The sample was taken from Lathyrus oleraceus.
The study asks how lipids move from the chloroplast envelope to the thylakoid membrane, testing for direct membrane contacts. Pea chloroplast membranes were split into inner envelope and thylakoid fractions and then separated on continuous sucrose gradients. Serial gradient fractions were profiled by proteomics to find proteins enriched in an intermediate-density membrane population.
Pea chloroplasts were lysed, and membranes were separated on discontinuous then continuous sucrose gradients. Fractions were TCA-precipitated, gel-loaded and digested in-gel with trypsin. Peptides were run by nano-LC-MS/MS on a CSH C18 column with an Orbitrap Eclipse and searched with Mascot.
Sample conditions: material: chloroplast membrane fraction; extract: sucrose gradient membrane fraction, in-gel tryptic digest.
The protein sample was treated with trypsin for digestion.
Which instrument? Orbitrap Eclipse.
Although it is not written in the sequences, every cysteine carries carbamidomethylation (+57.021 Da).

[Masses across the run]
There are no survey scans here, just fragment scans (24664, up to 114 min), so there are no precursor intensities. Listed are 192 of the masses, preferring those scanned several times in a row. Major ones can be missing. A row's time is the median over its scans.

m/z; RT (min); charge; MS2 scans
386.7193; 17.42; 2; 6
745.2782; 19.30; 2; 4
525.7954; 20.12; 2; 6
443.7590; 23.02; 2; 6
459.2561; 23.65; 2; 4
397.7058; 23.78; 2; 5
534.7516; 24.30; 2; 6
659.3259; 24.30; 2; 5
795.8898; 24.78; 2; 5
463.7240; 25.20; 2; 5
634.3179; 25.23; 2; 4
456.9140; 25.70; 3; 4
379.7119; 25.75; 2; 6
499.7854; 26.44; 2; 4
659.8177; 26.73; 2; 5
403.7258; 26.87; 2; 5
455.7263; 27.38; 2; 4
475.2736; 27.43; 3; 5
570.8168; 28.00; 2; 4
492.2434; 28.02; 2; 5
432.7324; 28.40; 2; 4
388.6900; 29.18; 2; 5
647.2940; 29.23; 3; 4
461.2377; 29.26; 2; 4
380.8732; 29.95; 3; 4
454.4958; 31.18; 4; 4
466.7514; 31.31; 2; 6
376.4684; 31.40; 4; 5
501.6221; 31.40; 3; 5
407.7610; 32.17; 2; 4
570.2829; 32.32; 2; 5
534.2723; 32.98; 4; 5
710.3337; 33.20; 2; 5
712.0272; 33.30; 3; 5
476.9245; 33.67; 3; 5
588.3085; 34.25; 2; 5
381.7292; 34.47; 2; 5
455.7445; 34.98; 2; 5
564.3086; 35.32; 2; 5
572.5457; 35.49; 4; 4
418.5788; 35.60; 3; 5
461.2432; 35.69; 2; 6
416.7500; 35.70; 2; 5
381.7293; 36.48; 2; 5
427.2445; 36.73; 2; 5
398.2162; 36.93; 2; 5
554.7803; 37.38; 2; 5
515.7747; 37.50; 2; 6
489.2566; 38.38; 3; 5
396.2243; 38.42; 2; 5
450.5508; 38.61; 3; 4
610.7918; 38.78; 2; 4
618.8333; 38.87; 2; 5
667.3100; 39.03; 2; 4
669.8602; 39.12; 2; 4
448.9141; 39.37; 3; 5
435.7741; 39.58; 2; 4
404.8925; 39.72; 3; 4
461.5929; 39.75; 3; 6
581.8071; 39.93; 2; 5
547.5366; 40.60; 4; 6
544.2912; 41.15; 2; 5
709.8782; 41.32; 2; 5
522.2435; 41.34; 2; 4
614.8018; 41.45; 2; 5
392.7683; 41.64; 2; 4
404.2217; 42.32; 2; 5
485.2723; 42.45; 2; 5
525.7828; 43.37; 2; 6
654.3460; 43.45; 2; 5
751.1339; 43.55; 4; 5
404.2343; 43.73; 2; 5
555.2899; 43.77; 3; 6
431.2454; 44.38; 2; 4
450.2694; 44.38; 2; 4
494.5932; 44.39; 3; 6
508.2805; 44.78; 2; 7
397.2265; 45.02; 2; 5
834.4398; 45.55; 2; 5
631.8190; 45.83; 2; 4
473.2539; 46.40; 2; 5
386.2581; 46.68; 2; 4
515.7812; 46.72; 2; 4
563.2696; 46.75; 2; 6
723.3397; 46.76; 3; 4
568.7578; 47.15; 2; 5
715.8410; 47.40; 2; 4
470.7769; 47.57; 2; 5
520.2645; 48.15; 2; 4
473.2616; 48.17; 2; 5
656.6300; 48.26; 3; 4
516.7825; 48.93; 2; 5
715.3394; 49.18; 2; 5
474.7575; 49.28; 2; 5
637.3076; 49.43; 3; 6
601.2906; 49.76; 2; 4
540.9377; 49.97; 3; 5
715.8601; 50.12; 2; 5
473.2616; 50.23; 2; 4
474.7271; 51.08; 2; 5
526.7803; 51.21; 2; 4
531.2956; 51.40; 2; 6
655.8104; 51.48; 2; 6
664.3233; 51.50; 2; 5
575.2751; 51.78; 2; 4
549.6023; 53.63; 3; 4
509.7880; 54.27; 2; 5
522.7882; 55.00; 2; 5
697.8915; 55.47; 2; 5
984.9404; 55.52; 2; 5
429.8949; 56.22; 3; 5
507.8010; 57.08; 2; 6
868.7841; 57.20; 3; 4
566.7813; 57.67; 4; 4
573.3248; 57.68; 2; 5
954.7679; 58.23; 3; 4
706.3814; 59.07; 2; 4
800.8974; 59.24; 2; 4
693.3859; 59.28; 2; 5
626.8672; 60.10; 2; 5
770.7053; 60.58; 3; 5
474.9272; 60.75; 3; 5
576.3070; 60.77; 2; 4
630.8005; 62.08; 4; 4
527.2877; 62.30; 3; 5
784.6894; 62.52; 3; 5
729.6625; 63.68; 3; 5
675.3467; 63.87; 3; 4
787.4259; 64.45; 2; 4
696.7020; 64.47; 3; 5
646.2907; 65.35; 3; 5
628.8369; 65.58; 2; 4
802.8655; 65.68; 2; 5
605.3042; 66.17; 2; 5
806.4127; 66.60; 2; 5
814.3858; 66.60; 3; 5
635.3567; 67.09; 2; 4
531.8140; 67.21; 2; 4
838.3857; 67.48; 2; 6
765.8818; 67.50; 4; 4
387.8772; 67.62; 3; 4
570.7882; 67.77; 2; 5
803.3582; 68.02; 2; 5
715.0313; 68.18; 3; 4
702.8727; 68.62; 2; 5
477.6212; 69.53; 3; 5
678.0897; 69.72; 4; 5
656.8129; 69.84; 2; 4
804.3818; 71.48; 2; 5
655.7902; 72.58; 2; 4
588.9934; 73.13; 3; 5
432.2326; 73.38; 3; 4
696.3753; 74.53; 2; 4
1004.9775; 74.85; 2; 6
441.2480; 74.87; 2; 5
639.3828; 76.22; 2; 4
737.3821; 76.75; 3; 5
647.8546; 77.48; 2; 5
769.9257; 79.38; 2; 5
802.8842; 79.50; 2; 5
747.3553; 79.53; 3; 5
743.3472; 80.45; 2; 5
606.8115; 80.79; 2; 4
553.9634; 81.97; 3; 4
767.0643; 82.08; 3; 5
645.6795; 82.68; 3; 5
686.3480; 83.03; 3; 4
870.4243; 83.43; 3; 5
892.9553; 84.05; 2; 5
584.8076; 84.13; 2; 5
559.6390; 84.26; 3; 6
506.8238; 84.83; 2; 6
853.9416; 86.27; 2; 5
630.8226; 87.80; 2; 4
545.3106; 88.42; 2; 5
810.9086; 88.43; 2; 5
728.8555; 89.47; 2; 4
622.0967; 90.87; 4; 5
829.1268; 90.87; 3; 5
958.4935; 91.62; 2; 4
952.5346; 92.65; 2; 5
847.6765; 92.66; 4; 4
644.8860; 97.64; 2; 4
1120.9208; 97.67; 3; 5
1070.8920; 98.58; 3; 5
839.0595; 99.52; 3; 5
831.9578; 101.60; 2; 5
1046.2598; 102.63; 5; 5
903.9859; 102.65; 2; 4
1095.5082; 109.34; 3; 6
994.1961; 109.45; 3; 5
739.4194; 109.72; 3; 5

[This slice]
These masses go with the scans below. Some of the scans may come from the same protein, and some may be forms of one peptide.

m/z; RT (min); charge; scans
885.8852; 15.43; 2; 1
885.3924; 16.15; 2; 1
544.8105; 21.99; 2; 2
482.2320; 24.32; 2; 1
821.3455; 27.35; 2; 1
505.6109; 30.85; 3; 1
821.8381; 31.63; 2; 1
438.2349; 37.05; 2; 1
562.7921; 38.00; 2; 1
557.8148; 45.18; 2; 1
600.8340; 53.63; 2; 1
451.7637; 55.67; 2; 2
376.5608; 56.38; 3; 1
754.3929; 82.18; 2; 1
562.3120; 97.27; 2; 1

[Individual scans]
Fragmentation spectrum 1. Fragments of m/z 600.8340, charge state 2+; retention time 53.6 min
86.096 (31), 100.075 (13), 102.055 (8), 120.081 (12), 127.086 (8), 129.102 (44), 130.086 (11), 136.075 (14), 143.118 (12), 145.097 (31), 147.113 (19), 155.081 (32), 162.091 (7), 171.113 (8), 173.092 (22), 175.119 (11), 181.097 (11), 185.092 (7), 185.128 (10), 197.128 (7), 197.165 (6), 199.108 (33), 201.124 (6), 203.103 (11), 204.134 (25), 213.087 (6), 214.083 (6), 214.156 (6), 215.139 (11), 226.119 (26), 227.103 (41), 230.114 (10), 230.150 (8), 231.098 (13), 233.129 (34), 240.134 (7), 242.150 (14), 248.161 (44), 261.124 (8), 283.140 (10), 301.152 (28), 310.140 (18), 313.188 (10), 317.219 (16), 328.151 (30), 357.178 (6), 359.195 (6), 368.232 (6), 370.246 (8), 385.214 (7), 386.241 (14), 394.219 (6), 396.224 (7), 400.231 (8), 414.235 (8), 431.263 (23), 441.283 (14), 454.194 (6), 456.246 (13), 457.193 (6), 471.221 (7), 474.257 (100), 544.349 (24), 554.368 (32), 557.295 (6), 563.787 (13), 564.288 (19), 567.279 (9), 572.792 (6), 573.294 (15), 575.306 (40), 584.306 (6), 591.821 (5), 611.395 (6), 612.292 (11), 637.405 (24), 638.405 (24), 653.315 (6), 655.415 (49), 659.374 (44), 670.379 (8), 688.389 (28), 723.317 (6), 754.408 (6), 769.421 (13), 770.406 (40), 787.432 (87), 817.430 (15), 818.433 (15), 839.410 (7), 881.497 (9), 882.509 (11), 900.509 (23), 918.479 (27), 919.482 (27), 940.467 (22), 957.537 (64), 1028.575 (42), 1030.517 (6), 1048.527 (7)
Sequences that fit: {"ATAGIQDLNLGK": "secure"}
Identified fragments: y1 at 147.11; y2 at 204.13; y3 at 317.22; y4 at 431.26; y5 at 544.35; y6 at 659.37; y7 at 787.43; y7++ at 394.22; y8 at 900.51; y9 at 957.54; y10 at 1028.58; b2 at 173.09; b4 at 301.15; b5 at 414.24; b8 at 770.41; y1-H2O at 129.10; y1-NH3 at 130.09; y7-H2O at 769.42; y7-H2O++ at 385.21; y8-H2O at 882.51; b2-H2O at 155.08; b3-H2O at 226.12; b4-H2O at 283.14; b5-H2O at 396.22; a2 at 145.10; a5 at 386.24; TAG internal at 230.11; AGI internal at 242.15; IQD internal at 357.18; DLNL internal at 456.25; QDLN internal at 471.22; L/I immonium at 86.10
Looks chimeric with: KQLALTPETELTPETK/3 at m/z 600.33, with y2 at 248.16; b3 at 370.25; b4 at 441.28; y4 at 474.26; b5 at 554.37; y5 at 575.31; b6 at 655.42; y6 at 688.39; y7 at 817.43; y8 at 918.48

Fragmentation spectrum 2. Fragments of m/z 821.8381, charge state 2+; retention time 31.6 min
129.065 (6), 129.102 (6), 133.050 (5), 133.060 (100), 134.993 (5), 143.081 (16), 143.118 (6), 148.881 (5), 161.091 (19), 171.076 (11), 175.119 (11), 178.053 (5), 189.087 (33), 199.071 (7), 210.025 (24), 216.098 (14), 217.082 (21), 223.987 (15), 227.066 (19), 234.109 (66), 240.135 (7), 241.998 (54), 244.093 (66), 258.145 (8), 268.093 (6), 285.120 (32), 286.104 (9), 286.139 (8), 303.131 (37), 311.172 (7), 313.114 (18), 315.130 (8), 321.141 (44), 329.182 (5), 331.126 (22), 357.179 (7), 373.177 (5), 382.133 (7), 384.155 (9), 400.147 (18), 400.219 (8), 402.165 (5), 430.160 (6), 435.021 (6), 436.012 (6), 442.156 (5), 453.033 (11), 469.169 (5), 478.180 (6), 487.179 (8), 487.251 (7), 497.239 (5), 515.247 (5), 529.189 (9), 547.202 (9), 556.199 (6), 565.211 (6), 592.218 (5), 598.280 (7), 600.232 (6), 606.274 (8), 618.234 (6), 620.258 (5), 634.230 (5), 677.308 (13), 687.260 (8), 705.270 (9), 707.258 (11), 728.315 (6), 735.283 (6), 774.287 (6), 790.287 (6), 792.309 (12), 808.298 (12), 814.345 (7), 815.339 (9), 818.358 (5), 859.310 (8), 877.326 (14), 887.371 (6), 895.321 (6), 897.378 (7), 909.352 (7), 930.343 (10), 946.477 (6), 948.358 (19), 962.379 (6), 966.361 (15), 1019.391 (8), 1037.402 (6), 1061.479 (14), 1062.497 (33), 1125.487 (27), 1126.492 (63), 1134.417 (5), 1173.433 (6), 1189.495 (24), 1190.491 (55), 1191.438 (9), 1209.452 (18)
Sequences that fit: {"DQSSSSDTSAAN[Deamidated]GISTN": "probable"}
Identified fragments: y1 at 133.06; y2 at 234.11; y3 at 321.14; y6 at 606.27; y7 at 677.31; b2 at 244.09; b3 at 331.13; b6 at 592.22; b8 at 808.30; b9 at 895.32; b10 at 966.36; b11 at 1037.40; b13 at 1209.45; y2-NH3 at 217.08; y9-NH3 at 818.36; b2-NH3 at 227.07; b3-H2O at 313.11; b4-H2O at 400.15; b5-H2O at 487.18; b8-H2O at 790.29; b9-H2O at 877.33; b10-H2O at 948.36; b11-H2O at 1019.39; b12-H2O at 1134.42; b13-H2O at 1191.44; a2 at 216.10; a3 at 303.13; AA internal at 143.08; TS-CO internal at 161.09; TS-H2O internal at 171.08; TS internal at 189.09; GIS-H2O internal at 240.14; GIS internal at 258.15; N[Deamidated]GI internal at 286.14; AAN[Deamidated]G internal at 315.13; AN[Deamidated]GI internal at 357.18

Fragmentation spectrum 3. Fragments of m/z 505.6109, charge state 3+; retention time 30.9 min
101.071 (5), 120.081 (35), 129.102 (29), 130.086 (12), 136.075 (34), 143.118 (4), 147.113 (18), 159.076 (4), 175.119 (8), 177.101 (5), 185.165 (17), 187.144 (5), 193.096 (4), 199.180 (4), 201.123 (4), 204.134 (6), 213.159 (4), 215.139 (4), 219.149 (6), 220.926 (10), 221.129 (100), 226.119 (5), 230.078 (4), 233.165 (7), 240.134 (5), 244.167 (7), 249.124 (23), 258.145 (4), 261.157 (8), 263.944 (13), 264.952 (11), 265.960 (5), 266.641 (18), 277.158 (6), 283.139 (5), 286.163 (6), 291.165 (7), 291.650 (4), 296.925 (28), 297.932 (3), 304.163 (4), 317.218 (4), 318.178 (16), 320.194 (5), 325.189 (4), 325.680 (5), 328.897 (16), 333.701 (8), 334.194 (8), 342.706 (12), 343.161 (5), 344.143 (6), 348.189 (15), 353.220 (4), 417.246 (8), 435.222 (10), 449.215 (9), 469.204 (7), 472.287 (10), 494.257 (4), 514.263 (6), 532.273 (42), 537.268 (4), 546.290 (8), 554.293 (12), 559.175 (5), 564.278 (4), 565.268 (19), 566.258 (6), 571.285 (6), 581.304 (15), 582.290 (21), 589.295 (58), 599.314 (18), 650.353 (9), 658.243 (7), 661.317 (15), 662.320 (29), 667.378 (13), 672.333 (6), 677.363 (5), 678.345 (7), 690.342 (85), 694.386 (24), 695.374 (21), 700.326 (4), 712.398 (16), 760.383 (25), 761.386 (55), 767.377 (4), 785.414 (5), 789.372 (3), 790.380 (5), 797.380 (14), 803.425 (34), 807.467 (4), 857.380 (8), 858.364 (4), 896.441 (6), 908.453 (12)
Sequences that fit: {"QKDNLLITGPSGSGK": "secure"}
Identified fragments: y1 at 147.11; y2 at 204.13; y3 at 291.17; y4 at 348.19; y5 at 435.22; y6 at 532.27; y6++ at 266.64; y7 at 589.30; y8 at 690.34; y9 at 803.43; b5 at 599.31; b6 at 712.40; y1-H2O at 129.10; y1-NH3 at 130.09; y6-H2O at 514.26; y7-H2O at 571.29; y8-H2O at 672.33; y9-H2O at 785.41; b2-NH3 at 240.13; b2-H2O++ at 120.08; b4-NH3 at 469.20; b5-H2O at 581.30; b5-NH3 at 582.29; b5-NH3++ at 291.65; b6-H2O at 694.39; b6-NH3 at 695.37; b7-H2O at 807.47; a1 at 101.07; DNL internal at 343.16
Looks chimeric with: TFVDEVGNK/2 at m/z 504.75, with b2 at 249.12; y2 at 261.16; y3 at 318.18; y4 at 417.25; y5 at 546.29; y6 at 661.32; y7 at 760.38

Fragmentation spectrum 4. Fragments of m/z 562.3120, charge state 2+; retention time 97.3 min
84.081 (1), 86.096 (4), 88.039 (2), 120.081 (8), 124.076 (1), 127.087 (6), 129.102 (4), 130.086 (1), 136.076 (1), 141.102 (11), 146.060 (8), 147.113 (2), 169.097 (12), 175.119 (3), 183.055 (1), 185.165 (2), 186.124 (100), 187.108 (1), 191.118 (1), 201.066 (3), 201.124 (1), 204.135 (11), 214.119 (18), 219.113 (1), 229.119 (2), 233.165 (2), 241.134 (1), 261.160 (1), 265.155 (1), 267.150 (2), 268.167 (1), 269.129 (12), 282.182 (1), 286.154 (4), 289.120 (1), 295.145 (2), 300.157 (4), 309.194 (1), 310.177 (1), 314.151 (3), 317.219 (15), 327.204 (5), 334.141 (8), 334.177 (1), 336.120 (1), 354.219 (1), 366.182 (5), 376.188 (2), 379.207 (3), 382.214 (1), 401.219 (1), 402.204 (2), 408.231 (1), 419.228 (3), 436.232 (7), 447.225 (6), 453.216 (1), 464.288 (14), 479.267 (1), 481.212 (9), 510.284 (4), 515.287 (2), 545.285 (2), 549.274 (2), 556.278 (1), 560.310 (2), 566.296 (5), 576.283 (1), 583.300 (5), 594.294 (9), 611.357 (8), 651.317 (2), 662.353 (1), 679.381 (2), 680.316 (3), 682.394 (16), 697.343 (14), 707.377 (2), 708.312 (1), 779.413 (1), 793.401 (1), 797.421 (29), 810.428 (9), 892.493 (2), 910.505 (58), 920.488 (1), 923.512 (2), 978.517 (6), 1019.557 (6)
Sequences that fit: {"NVLDAFFLGK": "secure"}
Identified fragments: y1 at 147.11; y2 at 204.14; y3 at 317.22; y4 at 464.29; y5 at 611.36; y6 at 682.39; y7 at 797.42; y8 at 910.51; b2 at 214.12; b3 at 327.20; b8 at 920.49; y1-H2O at 129.10; y1-NH3 at 130.09; y2-NH3 at 187.11; y7-H2O at 779.41; y8-H2O at 892.49; b3-H2O at 309.19; b3-NH3 at 310.18; a2 at 186.12; AF-CO internal at 191.12; LD-CO internal at 201.12; AF internal at 219.11; LD internal at 229.12; FL-CO internal at 233.17; FL internal at 261.16; FF-CO internal at 267.15; FF internal at 295.15; LDA internal at 300.16; DAF internal at 334.14; AFF internal at 366.18; FFL internal at 408.23; LDAF internal at 447.23; AFFL internal at 479.27; DAFF internal at 481.21; K-NH3 immonium at 84.08; L/I immonium at 86.10; D immonium at 88.04; F immonium at 120.08

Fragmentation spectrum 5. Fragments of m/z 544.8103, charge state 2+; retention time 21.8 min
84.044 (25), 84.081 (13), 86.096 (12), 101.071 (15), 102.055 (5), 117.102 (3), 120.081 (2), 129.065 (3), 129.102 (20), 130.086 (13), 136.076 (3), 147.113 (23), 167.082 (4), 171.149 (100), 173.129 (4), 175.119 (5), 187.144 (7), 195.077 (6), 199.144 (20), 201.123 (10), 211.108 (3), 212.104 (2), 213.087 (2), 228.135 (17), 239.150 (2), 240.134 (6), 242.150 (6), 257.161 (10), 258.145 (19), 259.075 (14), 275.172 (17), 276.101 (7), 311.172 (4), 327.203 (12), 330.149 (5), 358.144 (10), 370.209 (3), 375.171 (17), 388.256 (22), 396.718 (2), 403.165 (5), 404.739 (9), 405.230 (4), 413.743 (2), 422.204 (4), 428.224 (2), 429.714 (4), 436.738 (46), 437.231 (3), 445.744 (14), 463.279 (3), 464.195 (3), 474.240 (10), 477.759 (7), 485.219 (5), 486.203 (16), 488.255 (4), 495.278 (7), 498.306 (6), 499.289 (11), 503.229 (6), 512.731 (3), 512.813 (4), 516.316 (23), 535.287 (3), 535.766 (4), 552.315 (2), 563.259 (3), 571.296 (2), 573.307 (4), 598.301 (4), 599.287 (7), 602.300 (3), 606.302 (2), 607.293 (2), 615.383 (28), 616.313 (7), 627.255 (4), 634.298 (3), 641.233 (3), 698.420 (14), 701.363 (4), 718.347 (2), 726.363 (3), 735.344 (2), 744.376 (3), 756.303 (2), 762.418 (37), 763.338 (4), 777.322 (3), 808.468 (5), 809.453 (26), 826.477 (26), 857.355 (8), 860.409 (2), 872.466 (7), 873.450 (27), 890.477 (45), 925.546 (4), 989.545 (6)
Sequences that fit: {"VVQM[Oxidation]VQIQK": "secure"}
Identified fragments: y1 at 147.11; y2 at 275.17; y3 at 388.26; y4 at 516.32; y5 at 615.38; y6 at 762.42; y7 at 890.48; y7++ at 445.74; y8 at 989.55; y8++ at 495.28; b2 at 199.14; b3 at 327.20; b4 at 474.24; b5 at 573.31; b6 at 701.36; y1-H2O at 129.10; y1-NH3 at 130.09; y2-H2O at 257.16; y2-NH3 at 258.15; y4-H2O at 498.31; y4-NH3 at 499.29; y6-CH4SO at 698.42; y7-CH4SO at 826.48; y7-NH3 at 873.45; y7-CH4SO++ at 413.74; y7-NH3++ at 437.23; y8-CH4SO at 925.55; y8-CH4SO++ at 463.28; a2 at 171.15; precursor-CH4SO++ at 512.81; VQ internal at 228.14; QI internal at 242.15; QM[Oxidation] internal at 276.10; QIQ internal at 370.21; VQM[Oxidation] internal at 375.17; M[Oxidation]VQI internal at 488.26; QM[Oxidation]VQ internal at 503.23; Q-NH3 immonium at 84.04; K-NH3 immonium at 84.08; L/I immonium at 86.10; Q immonium at 101.07

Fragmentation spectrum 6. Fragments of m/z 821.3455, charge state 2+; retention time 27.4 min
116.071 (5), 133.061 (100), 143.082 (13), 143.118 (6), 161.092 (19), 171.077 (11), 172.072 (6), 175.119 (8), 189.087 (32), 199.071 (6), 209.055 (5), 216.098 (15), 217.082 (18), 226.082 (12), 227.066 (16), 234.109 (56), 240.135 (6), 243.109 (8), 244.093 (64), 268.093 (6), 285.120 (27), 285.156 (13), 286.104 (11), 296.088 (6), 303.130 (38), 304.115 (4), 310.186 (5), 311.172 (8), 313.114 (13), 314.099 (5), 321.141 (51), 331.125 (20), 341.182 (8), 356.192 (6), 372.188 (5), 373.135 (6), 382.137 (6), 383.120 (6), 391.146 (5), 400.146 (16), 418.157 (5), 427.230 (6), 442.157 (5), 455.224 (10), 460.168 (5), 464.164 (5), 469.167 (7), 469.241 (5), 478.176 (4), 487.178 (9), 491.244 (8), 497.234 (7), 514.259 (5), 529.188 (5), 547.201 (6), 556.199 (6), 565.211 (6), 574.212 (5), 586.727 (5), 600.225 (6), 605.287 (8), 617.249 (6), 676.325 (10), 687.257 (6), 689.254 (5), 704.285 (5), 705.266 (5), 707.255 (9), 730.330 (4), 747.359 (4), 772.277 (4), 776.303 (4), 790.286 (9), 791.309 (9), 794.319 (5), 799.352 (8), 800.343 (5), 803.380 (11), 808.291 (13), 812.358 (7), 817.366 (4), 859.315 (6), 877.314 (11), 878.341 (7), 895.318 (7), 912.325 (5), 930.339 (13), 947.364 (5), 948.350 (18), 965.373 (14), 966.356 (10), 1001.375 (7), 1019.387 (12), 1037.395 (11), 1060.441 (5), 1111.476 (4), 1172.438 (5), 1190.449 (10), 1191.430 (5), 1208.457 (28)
Relative to scan 2, the neutral mass is about 0.99 Da lighter. Shared peaks include scan 2's b3, b8, b9, b10, b11, y1, y2 and y3. Shifted by that mass: that scan's b13 to 1208.46, y6 to 605.29, y7 to 676.33.
Sequences that fit: {"DQSSSSDTSAANGISTN": "secure"}
Identified fragments: y1 at 133.06; y2 at 234.11; y3 at 321.14; y5 at 491.24; y6 at 605.29; y7 at 676.33; y8 at 747.36; b2 at 244.09; b3 at 331.13; b4 at 418.16; b7 at 707.26; b8 at 808.29; b9 at 895.32; b10 at 966.36; b11 at 1037.40; b13 at 1208.46; y2-NH3 at 217.08; y3-NH3 at 304.12; y8-NH3 at 730.33; y9-NH3 at 817.37; b2-H2O at 226.08; b2-NH3 at 227.07; b3-H2O at 313.11; b3-NH3 at 314.10; b4-H2O at 400.15; b5-H2O at 487.18; b6-H2O at 574.21; b8-H2O at 790.29; b9-H2O at 877.31; b10-H2O at 948.35; b11-H2O at 1019.39; b13-H2O at 1190.45; b13-NH3 at 1191.43; a2 at 216.10; a3 at 303.13; AA internal at 143.08; TS-CO internal at 161.09; TS-H2O internal at 171.08; NG internal at 172.07; TS internal at 189.09; ANG internal at 243.11; NGI internal at 285.16; ANGI internal at 356.19; NGIS internal at 372.19; SSDT internal at 391.15

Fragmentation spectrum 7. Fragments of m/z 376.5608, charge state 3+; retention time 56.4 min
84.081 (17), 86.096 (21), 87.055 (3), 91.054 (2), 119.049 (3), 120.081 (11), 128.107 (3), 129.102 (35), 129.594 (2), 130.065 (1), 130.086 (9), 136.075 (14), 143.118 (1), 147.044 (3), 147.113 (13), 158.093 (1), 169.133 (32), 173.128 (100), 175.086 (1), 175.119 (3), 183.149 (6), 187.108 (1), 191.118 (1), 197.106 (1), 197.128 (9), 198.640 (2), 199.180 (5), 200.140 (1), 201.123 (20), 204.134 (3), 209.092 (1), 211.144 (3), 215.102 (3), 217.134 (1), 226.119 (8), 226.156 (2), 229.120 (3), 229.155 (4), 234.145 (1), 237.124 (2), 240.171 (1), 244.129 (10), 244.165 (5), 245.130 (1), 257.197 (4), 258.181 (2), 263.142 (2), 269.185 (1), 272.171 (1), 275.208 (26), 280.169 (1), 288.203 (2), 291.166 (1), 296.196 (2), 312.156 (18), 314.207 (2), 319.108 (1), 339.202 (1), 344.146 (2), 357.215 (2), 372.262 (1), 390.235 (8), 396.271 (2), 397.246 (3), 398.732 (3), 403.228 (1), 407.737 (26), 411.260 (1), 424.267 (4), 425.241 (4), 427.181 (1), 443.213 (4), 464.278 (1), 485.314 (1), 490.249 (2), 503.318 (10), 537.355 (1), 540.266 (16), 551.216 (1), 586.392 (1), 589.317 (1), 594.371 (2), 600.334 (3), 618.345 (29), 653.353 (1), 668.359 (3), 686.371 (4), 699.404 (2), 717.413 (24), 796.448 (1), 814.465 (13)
Sequences that fit: {"SLLPVDLDKK": "secure"}
Identified fragments: y1 at 147.11; y2 at 275.21; y3 at 390.24; y4 at 503.32; y5 at 618.35; y6 at 717.41; y7 at 814.47; y7++ at 407.74; y8++ at 464.28; b2 at 201.12; b3 at 314.21; b4 at 411.26; y1-H2O at 129.10; y1-NH3 at 130.09; y2-H2O at 257.20; y2-NH3 at 258.18; y2-NH3++ at 129.59; y3-NH3++ at 187.11; y5-H2O at 600.33; y6-H2O at 699.40; y7-H2O at 796.45; y7-H2O++ at 398.73; b3-H2O at 296.20; a2 at 173.13; PV-CO internal at 169.13; LP-CO internal at 183.15; PV internal at 197.13; LP internal at 211.14; VD internal at 215.10; DL internal at 229.12; DK internal at 244.13; PVD internal at 312.16; DLD internal at 344.15; LDK internal at 357.22; LPVD internal at 425.24; VDLD internal at 443.21; PVDLD internal at 540.27; PVDLDK internal at 668.36; K-NH3 immonium at 84.08; L/I immonium at 86.10

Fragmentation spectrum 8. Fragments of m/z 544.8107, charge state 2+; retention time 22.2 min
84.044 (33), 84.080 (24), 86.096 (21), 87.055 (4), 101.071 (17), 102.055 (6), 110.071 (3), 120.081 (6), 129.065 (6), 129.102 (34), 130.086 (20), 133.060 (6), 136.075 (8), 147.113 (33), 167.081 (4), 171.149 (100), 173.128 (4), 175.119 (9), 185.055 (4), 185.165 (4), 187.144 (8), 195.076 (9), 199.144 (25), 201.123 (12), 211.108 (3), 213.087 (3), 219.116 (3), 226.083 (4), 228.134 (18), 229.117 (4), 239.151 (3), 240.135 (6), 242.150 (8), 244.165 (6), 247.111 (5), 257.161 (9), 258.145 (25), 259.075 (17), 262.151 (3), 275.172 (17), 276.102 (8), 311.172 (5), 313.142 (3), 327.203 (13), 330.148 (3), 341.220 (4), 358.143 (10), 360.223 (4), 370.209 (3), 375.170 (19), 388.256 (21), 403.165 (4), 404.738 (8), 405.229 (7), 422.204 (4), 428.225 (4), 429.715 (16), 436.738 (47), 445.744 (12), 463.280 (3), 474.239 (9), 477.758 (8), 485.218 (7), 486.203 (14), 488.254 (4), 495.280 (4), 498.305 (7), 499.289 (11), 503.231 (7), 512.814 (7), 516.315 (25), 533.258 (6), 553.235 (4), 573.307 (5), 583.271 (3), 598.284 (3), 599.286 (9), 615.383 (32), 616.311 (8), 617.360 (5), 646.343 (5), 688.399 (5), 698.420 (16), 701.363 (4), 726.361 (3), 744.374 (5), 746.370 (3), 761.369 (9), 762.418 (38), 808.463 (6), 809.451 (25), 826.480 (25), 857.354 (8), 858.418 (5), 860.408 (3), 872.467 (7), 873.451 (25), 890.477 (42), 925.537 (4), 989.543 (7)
The same precursor as scan 5 and at about the same time. Shared peaks include scan 5's y3, y4, y5, y6, y7, y7++, y8 and y8++.
Sequences that fit: {"VVQM[Oxidation]VQIQK": "secure"}
Identified fragments: y1 at 147.11; y2 at 275.17; y3 at 388.26; y4 at 516.32; y5 at 615.38; y6 at 762.42; y7 at 890.48; y7++ at 445.74; y8 at 989.54; y8++ at 495.28; b2 at 199.14; b3 at 327.20; b4 at 474.24; b5 at 573.31; b6 at 701.36; y1-H2O at 129.10; y1-NH3 at 130.09; y2-H2O at 257.16; y2-NH3 at 258.15; y4-H2O at 498.31; y4-NH3 at 499.29; y6-CH4SO at 698.42; y7-CH4SO at 826.48; y7-NH3 at 873.45; y8-CH4SO++ at 463.28; a2 at 171.15; precursor-CH4SO++ at 512.81; M[Oxidation]V-CO internal at 219.12; VQ internal at 228.13; QI internal at 242.15; M[Oxidation]V internal at 247.11; QM[Oxidation] internal at 276.10; VQI internal at 341.22; QIQ internal at 370.21; VQM[Oxidation] internal at 375.17; M[Oxidation]VQI internal at 488.25; QM[Oxidation]VQ internal at 503.23; Q-NH3 immonium at 84.04; K-NH3 immonium at 84.08; L/I immonium at 86.10; Q immonium at 101.07

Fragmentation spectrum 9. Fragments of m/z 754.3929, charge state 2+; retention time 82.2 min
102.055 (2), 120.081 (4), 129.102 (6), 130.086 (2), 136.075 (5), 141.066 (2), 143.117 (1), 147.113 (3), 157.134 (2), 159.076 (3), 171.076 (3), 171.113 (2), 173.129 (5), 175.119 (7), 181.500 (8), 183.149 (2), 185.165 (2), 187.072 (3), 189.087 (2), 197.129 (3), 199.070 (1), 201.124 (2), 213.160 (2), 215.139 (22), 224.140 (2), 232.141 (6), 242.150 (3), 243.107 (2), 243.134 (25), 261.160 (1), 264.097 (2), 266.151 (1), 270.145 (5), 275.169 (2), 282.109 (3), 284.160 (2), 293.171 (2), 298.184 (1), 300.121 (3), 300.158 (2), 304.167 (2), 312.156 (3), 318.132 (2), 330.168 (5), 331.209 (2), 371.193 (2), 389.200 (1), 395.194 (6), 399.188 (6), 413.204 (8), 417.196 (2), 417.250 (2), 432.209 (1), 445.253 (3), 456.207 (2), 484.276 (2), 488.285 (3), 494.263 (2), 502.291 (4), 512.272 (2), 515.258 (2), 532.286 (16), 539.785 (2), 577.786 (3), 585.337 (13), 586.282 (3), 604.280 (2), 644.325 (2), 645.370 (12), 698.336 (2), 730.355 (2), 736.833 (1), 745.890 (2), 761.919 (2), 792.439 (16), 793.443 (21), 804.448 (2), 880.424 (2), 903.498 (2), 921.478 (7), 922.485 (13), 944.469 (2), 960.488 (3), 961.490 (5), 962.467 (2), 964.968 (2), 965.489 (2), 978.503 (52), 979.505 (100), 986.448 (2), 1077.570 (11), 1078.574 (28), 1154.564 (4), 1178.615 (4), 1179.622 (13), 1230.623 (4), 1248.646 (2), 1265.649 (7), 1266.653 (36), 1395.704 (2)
Sequences that fit: {"IESTVGEFLSNVGR": "secure"}
Identified fragments: y1 at 175.12; y2 at 232.14; y3 at 331.21; y4 at 445.25; y5 at 532.29; y6 at 645.37; y7 at 792.44; y8 at 921.48; y9 at 978.50; y10 at 1077.57; y11 at 1178.62; y12 at 1265.65; b2 at 243.13; b3 at 330.17; y5-NH3 at 515.26; y9-H2O at 960.49; b3-H2O at 312.16; b4-H2O at 413.20; b5-H2O at 512.27; b7-H2O at 698.34; a2 at 215.14; EST-H2O internal at 300.12; EST internal at 318.13; ESTV internal at 417.20; E immonium at 102.06; F immonium at 120.08

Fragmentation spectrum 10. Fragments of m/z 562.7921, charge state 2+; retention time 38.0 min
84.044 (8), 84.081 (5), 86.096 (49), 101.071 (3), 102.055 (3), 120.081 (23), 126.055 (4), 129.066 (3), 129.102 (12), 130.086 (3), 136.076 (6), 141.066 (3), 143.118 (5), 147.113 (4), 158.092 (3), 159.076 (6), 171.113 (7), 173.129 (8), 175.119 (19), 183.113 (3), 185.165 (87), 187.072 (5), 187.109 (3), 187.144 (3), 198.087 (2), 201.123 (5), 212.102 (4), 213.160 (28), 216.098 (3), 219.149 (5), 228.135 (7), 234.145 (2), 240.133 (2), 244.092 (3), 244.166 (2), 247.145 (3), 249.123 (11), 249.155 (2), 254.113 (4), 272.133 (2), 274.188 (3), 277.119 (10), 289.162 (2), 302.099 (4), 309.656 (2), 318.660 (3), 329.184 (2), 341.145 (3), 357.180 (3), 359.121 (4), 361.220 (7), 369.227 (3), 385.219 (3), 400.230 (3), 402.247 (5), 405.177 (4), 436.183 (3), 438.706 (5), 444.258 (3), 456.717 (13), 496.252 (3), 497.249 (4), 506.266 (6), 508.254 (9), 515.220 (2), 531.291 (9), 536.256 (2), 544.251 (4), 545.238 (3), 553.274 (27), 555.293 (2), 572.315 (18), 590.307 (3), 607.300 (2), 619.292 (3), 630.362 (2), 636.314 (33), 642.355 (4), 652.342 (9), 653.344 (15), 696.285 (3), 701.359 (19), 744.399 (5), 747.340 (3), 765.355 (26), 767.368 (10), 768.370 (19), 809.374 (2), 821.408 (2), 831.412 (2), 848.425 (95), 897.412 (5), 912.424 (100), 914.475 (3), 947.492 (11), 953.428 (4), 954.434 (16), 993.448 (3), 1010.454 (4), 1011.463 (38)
Sequences that fit: {"IVFEQM[Oxidation]SVR": "secure"}
Identified fragments: y1 at 175.12; y2 at 274.19; y3 at 361.22; y4 at 508.25; y5 at 636.31; y5++ at 318.66; y6 at 765.36; y7 at 912.42; y7++ at 456.72; b2 at 213.16; y1-NH3 at 158.09; y4-CH4SO at 444.26; y5-CH4SO at 572.32; y5-NH3 at 619.29; y5-H2O++ at 309.66; y6-CH4SO at 701.36; y7-CH4SO at 848.43; y8-CH4SO at 947.49; y8-H2O++ at 497.25; b6-NH3 at 747.34; a2 at 185.17; SV internal at 187.11; VF-CO internal at 219.15; VF internal at 247.15; FE-CO internal at 249.12; FE internal at 277.12; FEQ internal at 405.18; E-H2O immonium at 84.04; L/I immonium at 86.10; Q immonium at 101.07; E immonium at 102.06; F immonium at 120.08
Looks chimeric with: LGGEDVGSSFR/2 at m/z 562.27, with b2 at 171.11; b3 at 228.14; b4 at 357.18; y4 at 496.25; y5 at 553.27; y6 at 652.34; y7 at 767.37; y9 at 953.43; y10 at 1010.45

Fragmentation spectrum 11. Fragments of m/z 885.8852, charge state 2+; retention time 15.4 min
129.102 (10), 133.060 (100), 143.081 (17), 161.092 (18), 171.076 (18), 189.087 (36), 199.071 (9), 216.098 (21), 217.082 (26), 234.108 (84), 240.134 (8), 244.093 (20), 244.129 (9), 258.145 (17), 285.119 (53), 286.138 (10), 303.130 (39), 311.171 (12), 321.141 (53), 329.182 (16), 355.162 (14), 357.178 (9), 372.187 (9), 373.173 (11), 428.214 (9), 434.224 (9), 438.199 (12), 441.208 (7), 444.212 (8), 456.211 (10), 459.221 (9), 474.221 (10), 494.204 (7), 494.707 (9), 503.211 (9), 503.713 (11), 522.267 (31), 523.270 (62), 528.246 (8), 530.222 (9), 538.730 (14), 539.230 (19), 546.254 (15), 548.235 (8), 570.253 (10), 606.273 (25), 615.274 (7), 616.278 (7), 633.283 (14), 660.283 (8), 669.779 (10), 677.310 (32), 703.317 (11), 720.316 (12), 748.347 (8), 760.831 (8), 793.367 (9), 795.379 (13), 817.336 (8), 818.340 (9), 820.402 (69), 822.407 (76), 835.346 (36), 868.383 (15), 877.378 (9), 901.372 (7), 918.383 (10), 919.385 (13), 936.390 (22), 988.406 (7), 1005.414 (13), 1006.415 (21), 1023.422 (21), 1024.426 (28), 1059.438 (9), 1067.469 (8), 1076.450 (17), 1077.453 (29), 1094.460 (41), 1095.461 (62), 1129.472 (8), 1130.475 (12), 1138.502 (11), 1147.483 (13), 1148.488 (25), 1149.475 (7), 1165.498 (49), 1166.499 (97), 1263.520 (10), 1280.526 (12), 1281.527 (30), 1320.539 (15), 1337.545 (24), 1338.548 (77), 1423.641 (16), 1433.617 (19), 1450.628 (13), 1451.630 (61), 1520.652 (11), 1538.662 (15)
Relative to scan 2, this peptide measures about 128.09 Da heavier. Recurring here: that scan's y1, y2, y3, y6 and y7. Shifted by that mass: scan 2's b2 to 372.19 (b3 here), b3 to 459.22 (b4 here), b6 to 720.32 (b7 here), b8 to 936.39 (b9 here), b9 to 1023.42 (b10 here).
Sequences that fit: {"KDQSSSSDTSAAN[Deamidated]GISTN": "secure"}
Identified fragments: y1 at 133.06; y2 at 234.11; y3 at 321.14; y4 at 434.22; y6 at 606.27; y7 at 677.31; y8 at 748.35; b2 at 244.13; b3 at 372.19; b4 at 459.22; b5 at 546.25; b6 at 633.28; b7 at 720.32; b8 at 835.35; b9 at 936.39; b10 at 1023.42; b11 at 1094.46; b12 at 1165.50; b13 at 1280.53; b14 at 1337.55; b15 at 1450.63; y2-H2O at 216.10; y2-NH3 at 217.08; y3-H2O at 303.13; y5-NH3 at 474.22; y7-NH3 at 660.28; b3-NH3 at 355.16; b4-H2O at 441.21; b5-H2O at 528.25; b6-H2O at 615.27; b8-H2O at 817.34; b9-H2O at 918.38; b10-H2O at 1005.41; b10-H2O++ at 503.21; b11-H2O at 1076.45; b11-H2O++ at 538.73; b12-H2O at 1147.48; precursor-NH3++ at 877.38; AA internal at 143.08; TS-CO internal at 161.09; TS-H2O internal at 171.08; TS internal at 189.09; GIS-H2O internal at 240.13; DQ internal at 244.09; GIS internal at 258.15; N[Deamidated]GI internal at 286.14; AN[Deamidated]GI internal at 357.18; N[Deamidated]GIS internal at 373.17; b10-H2O++ iso1 at 503.71

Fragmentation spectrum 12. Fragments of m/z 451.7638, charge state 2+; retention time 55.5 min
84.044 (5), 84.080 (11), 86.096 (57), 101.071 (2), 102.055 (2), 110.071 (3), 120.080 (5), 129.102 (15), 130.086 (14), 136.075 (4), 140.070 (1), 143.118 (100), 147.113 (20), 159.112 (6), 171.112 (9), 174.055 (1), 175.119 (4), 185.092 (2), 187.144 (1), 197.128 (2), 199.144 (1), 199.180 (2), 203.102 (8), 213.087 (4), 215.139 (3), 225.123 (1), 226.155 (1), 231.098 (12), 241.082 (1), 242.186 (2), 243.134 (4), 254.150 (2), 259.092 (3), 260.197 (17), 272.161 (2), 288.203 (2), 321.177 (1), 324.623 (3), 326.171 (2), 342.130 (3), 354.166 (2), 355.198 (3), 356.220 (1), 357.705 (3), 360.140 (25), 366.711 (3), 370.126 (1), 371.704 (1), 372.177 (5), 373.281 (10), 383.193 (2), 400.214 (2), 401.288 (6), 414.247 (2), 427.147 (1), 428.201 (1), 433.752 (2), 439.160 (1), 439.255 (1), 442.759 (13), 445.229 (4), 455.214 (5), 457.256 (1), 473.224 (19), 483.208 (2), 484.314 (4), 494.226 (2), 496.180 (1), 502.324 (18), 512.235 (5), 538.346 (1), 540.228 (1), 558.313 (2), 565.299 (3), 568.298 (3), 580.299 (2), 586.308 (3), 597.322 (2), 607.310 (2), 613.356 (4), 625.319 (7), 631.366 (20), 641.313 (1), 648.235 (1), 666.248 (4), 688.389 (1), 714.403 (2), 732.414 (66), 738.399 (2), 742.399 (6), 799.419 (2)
Sequences that fit: {"GLTEELLK": "secure"}
Identified fragments: y1 at 147.11; y2 at 260.20; y3 at 373.28; y4 at 502.32; y5 at 631.37; y6 at 732.41; y6++ at 366.71; b2 at 171.11; b3 at 272.16; y1-H2O at 129.10; y1-NH3 at 130.09; y2-H2O at 242.19; y4-H2O at 484.31; y5-H2O at 613.36; y6-H2O at 714.40; y6-H2O++ at 357.71; y7-H2O++ at 414.25; b3-H2O at 254.15; b4-H2O at 383.19; b5-H2O at 512.24; b6-H2O at 625.32; b7-H2O at 738.40; a2 at 143.12; precursor-H2O++ at 442.76; LT-CO internal at 187.14; LT-H2O internal at 197.13; TE-CO internal at 203.10; TE-H2O internal at 213.09; LT internal at 215.14; EL-H2O internal at 225.12; TE internal at 231.10; EE-H2O internal at 241.08; EL internal at 243.13; EE internal at 259.09; TEE-H2O internal at 342.13; EEL-H2O internal at 354.17; ELL internal at 356.22; TEE internal at 360.14; EEL internal at 372.18; LTEE internal at 473.22; E-H2O immonium at 84.04; K-NH3 immonium at 84.08; L/I immonium at 86.10; E immonium at 102.06

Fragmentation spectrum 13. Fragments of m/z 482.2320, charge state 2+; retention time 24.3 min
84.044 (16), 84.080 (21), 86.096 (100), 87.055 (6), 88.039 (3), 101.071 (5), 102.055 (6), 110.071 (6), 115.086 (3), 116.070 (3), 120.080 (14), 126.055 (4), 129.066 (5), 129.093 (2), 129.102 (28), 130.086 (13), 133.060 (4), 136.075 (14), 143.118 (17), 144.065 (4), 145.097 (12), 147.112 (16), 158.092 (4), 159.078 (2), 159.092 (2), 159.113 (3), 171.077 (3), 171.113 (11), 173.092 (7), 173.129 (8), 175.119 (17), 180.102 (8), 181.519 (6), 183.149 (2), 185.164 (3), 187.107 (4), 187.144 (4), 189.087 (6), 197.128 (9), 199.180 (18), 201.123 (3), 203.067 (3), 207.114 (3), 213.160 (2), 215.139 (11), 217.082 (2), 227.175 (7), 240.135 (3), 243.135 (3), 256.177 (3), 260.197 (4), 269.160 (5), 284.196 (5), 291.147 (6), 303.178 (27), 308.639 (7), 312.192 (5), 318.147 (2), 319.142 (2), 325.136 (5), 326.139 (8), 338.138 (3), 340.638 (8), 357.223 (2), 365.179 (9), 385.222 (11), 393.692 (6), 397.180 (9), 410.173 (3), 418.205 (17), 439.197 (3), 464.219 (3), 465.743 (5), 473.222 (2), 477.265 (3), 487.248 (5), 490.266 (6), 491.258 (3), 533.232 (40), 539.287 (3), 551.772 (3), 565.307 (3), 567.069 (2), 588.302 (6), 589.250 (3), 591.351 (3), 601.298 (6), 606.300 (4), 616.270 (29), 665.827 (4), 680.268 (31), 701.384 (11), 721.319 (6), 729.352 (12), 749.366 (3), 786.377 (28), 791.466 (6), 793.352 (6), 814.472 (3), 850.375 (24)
Sequences that fit: {"LGLM[Oxidation]DDGAR": "secure"}
Identified fragments: y1 at 175.12; y3 at 303.18; y4 at 418.21; y5 at 533.23; y6 at 680.27; y6++ at 340.64; y7 at 793.35; y7++ at 397.18; y8 at 850.38; b2 at 171.11; b3 at 284.20; y1-NH3 at 158.09; y6-CH4SO at 616.27; y6-CH4SO++ at 308.64; y7-CH4SO at 729.35; y7-CH4SO++ at 365.18; y8-CH4SO at 786.38; a2 at 143.12; precursor-H2O++ at 473.22; GLM[Oxidation] internal at 318.15; L/I immonium at 86.10; D immonium at 88.04

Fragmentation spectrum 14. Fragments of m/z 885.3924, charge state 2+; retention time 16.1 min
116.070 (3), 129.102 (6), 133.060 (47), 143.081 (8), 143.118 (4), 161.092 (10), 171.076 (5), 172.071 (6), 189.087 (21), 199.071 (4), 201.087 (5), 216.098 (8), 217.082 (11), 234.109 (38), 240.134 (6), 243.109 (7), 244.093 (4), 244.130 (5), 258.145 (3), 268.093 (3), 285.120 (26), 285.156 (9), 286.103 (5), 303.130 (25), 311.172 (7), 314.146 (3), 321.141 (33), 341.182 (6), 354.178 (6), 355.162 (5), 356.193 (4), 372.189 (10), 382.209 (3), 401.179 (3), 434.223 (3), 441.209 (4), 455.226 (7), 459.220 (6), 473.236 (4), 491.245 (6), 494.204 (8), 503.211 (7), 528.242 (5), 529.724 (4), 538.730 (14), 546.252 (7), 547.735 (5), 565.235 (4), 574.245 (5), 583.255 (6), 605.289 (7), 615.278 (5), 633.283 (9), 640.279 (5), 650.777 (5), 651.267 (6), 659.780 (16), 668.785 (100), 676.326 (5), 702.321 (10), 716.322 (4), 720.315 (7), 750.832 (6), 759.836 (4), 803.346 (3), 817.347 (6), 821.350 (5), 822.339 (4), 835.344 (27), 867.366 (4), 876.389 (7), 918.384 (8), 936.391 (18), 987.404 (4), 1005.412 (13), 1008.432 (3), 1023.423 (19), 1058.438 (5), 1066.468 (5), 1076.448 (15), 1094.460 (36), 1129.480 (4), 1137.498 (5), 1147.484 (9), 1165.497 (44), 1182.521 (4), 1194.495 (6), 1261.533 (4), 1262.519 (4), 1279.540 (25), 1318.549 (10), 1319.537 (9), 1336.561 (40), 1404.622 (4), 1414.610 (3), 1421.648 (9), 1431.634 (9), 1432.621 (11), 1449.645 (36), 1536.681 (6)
Compared with scan 11, this peptide measures about 0.99 Da lighter. The peaks in common include that scan's b9, b10, b11, b12, y1, y2, y3 and y4. Moved by the same mass: that scan's b13 to 1279.54, b14 to 1336.56, b15 to 1449.65, y6 to 605.29, y7 to 676.33.
Sequences that fit: {"KDQSSSSDTSAANGISTN": "secure"}
Identified fragments: y1 at 133.06; y2 at 234.11; y3 at 321.14; y4 at 434.22; y5 at 491.25; y6 at 605.29; y7 at 676.33; y12 at 1137.50; b2 at 244.13; b3 at 372.19; b4 at 459.22; b5 at 546.25; b6 at 633.28; b7 at 720.32; b8 at 835.34; b9 at 936.39; b10 at 1023.42; b11 at 1094.46; b11++ at 547.74; b12 at 1165.50; b12++ at 583.26; b13 at 1279.54; b13++ at 640.28; b14 at 1336.56; b14++ at 668.79; b15 at 1449.65; b16 at 1536.68; y2-H2O at 216.10; y2-NH3 at 217.08; y3-H2O at 303.13; y5-H2O at 473.24; b3-H2O at 354.18; b3-NH3 at 355.16; b4-H2O at 441.21; b5-H2O at 528.24; b6-H2O at 615.28; b9-H2O at 918.38; b10-H2O at 1005.41; b10-H2O++ at 503.21; b11-H2O at 1076.45; b11-H2O++ at 538.73; b12-H2O at 1147.48; b12-H2O++ at 574.25; b13-H2O at 1261.53; b13-NH3 at 1262.52; b14-H2O at 1318.55; b14-NH3 at 1319.54; b14-H2O++ at 659.78; b15-H2O at 1431.63; b15-NH3 at 1432.62; b15-H2O++ at 716.32; b16-H2O++ at 759.84; a11 at 1066.47; a15 at 1421.65; precursor-H2O++ at 876.39; AA internal at 143.08; TS-CO internal at 161.09; TS-H2O internal at 171.08; NG internal at 172.07; TS internal at 189.09; GIS-H2O internal at 240.13; ANG internal at 243.11; DQ internal at 244.09; GIS internal at 258.15; NGI internal at 285.16; AANG internal at 314.15; ANGI internal at 356.19

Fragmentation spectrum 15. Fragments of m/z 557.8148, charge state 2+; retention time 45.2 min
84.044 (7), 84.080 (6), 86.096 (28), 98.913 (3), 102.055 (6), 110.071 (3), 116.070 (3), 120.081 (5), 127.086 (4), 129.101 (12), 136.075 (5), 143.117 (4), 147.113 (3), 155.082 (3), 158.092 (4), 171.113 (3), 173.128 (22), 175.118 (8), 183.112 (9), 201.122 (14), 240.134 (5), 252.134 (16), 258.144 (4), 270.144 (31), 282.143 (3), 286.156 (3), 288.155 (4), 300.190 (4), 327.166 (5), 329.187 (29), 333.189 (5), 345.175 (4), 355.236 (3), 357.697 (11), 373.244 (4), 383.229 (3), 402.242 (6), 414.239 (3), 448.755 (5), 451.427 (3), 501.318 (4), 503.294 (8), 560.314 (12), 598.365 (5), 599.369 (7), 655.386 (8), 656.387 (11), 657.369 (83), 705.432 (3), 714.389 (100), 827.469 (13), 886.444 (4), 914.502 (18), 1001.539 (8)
Sequences that fit: {"LSSLGPGGLTGR": "secure"}
Identified fragments: y1 at 175.12; y3 at 333.19; y5 at 503.29; y6 at 560.31; y7 at 657.37; y7++ at 329.19; y8 at 714.39; y8++ at 357.70; y9 at 827.47; y9++ at 414.24; y10 at 914.50; y11 at 1001.54; b2 at 201.12; b3 at 288.16; y1-NH3 at 158.09; y10-H2O++ at 448.76; b2-H2O at 183.11; b3-H2O at 270.14; b4-H2O at 383.23; a2 at 173.13; GP-CO internal at 127.09; LG-CO internal at 143.12; GP internal at 155.08; LG internal at 171.11; SLG-H2O internal at 240.13; SLG internal at 258.14; SSLG internal at 345.18; L/I immonium at 86.10

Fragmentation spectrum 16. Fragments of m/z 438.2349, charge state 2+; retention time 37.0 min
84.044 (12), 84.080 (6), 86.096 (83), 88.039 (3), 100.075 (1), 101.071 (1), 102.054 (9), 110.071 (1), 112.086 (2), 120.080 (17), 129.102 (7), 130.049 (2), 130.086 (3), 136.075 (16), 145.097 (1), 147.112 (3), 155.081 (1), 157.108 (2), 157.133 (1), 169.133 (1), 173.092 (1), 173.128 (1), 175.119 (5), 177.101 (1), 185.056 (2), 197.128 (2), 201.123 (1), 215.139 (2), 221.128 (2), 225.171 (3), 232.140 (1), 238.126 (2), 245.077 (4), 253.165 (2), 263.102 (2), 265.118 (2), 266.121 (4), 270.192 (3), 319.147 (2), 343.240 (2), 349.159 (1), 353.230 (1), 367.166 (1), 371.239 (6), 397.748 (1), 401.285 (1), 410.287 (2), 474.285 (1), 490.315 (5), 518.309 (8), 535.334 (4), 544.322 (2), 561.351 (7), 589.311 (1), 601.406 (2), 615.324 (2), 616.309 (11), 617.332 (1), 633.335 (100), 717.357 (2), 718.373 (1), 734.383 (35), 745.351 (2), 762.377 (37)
Sequences that fit: unidentified

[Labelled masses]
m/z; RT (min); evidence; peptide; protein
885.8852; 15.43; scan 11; KDQSSSSDTSAAN[Deamidated]GISTN; DUF7733 domain-containing protein (A0A9D4VWC8)
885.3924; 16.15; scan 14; KDQSSSSDTSAANGISTN; DUF7733 domain-containing protein (A0A9D4VWC8)
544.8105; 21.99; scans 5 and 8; VVQM[Oxidation]VQIQK; LETM1-like protein (A0A9D5B040)
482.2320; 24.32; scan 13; LGLM[Oxidation]DDGAR; LETM1-like protein (A0A9D5B040)
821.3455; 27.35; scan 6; DQSSSSDTSAANGISTN; DUF7733 domain-containing protein (A0A9D4VWC8)
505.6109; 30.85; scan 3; QKDNLLITGPSGSGK; Canalicular multispecific organic anion transporter 1 (A0A9D5GY39)
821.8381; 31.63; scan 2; DQSSSSDTSAAN[Deamidated]GISTN; DUF7733 domain-containing protein (A0A9D4VWC8)
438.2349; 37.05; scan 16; unassigned; -
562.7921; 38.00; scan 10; IVFEQM[Oxidation]SVR; Pentatricopeptide repeat-containing protein (A0A9D5GYV4)
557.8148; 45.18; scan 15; LSSLGPGGLTGR; rpoB
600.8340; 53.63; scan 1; ATAGIQDLNLGK; Pentatricopeptide repeat-containing protein (A0A9D5GYV4)
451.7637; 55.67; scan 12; GLTEELLK; rpoB
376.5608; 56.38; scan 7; SLLPVDLDKK; Canalicular multispecific organic anion transporter 1 (A0A9D5GY39)
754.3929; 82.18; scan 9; IESTVGEFLSNVGR; Uncharacterized protein (A0A9D4VX45)
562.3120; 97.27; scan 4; NVLDAFFLGK; Uncharacterized protein (A0A9D4VX45)

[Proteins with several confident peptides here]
- Scans 1 and 10: 2 peptides of Pentatricopeptide repeat-containing protein (KIW84_014200, A0A9D5GYV4). These scans cover residues 89-100 and 563-571 of its 885 residues.
- Scans 2, 6, 11 and 14: 2 peptides of DUF7733 domain-containing protein (KIW84_076359, A0A9D4VWC8). These scans cover residues 206-223 of its 223 residues.
- Scans 3 and 7: 2 peptides of Canalicular multispecific organic anion transporter 1 (KIW84_013641, A0A9D5GY39). These scans cover residues 74-83 and 498-512 of its 753 residues.
- Scans 4 and 9: 2 peptides of Uncharacterized protein (KIW84_076661, A0A9D4VX45). These scans cover residues 80-89 and 99-112 of its 203 residues.
- Scans 5, 8 and 13: 2 peptides of LETM1-like protein (KIW84_031263, A0A9D5B040). These scans cover residues 677-685 and 692-700 of its 831 residues.
- Scans 12 and 15: 2 peptides of DNA-directed RNA polymerase subunit beta (rpoB, D5MAK7). These scans cover residues 30-37 and 393-404 of its 1070 residues.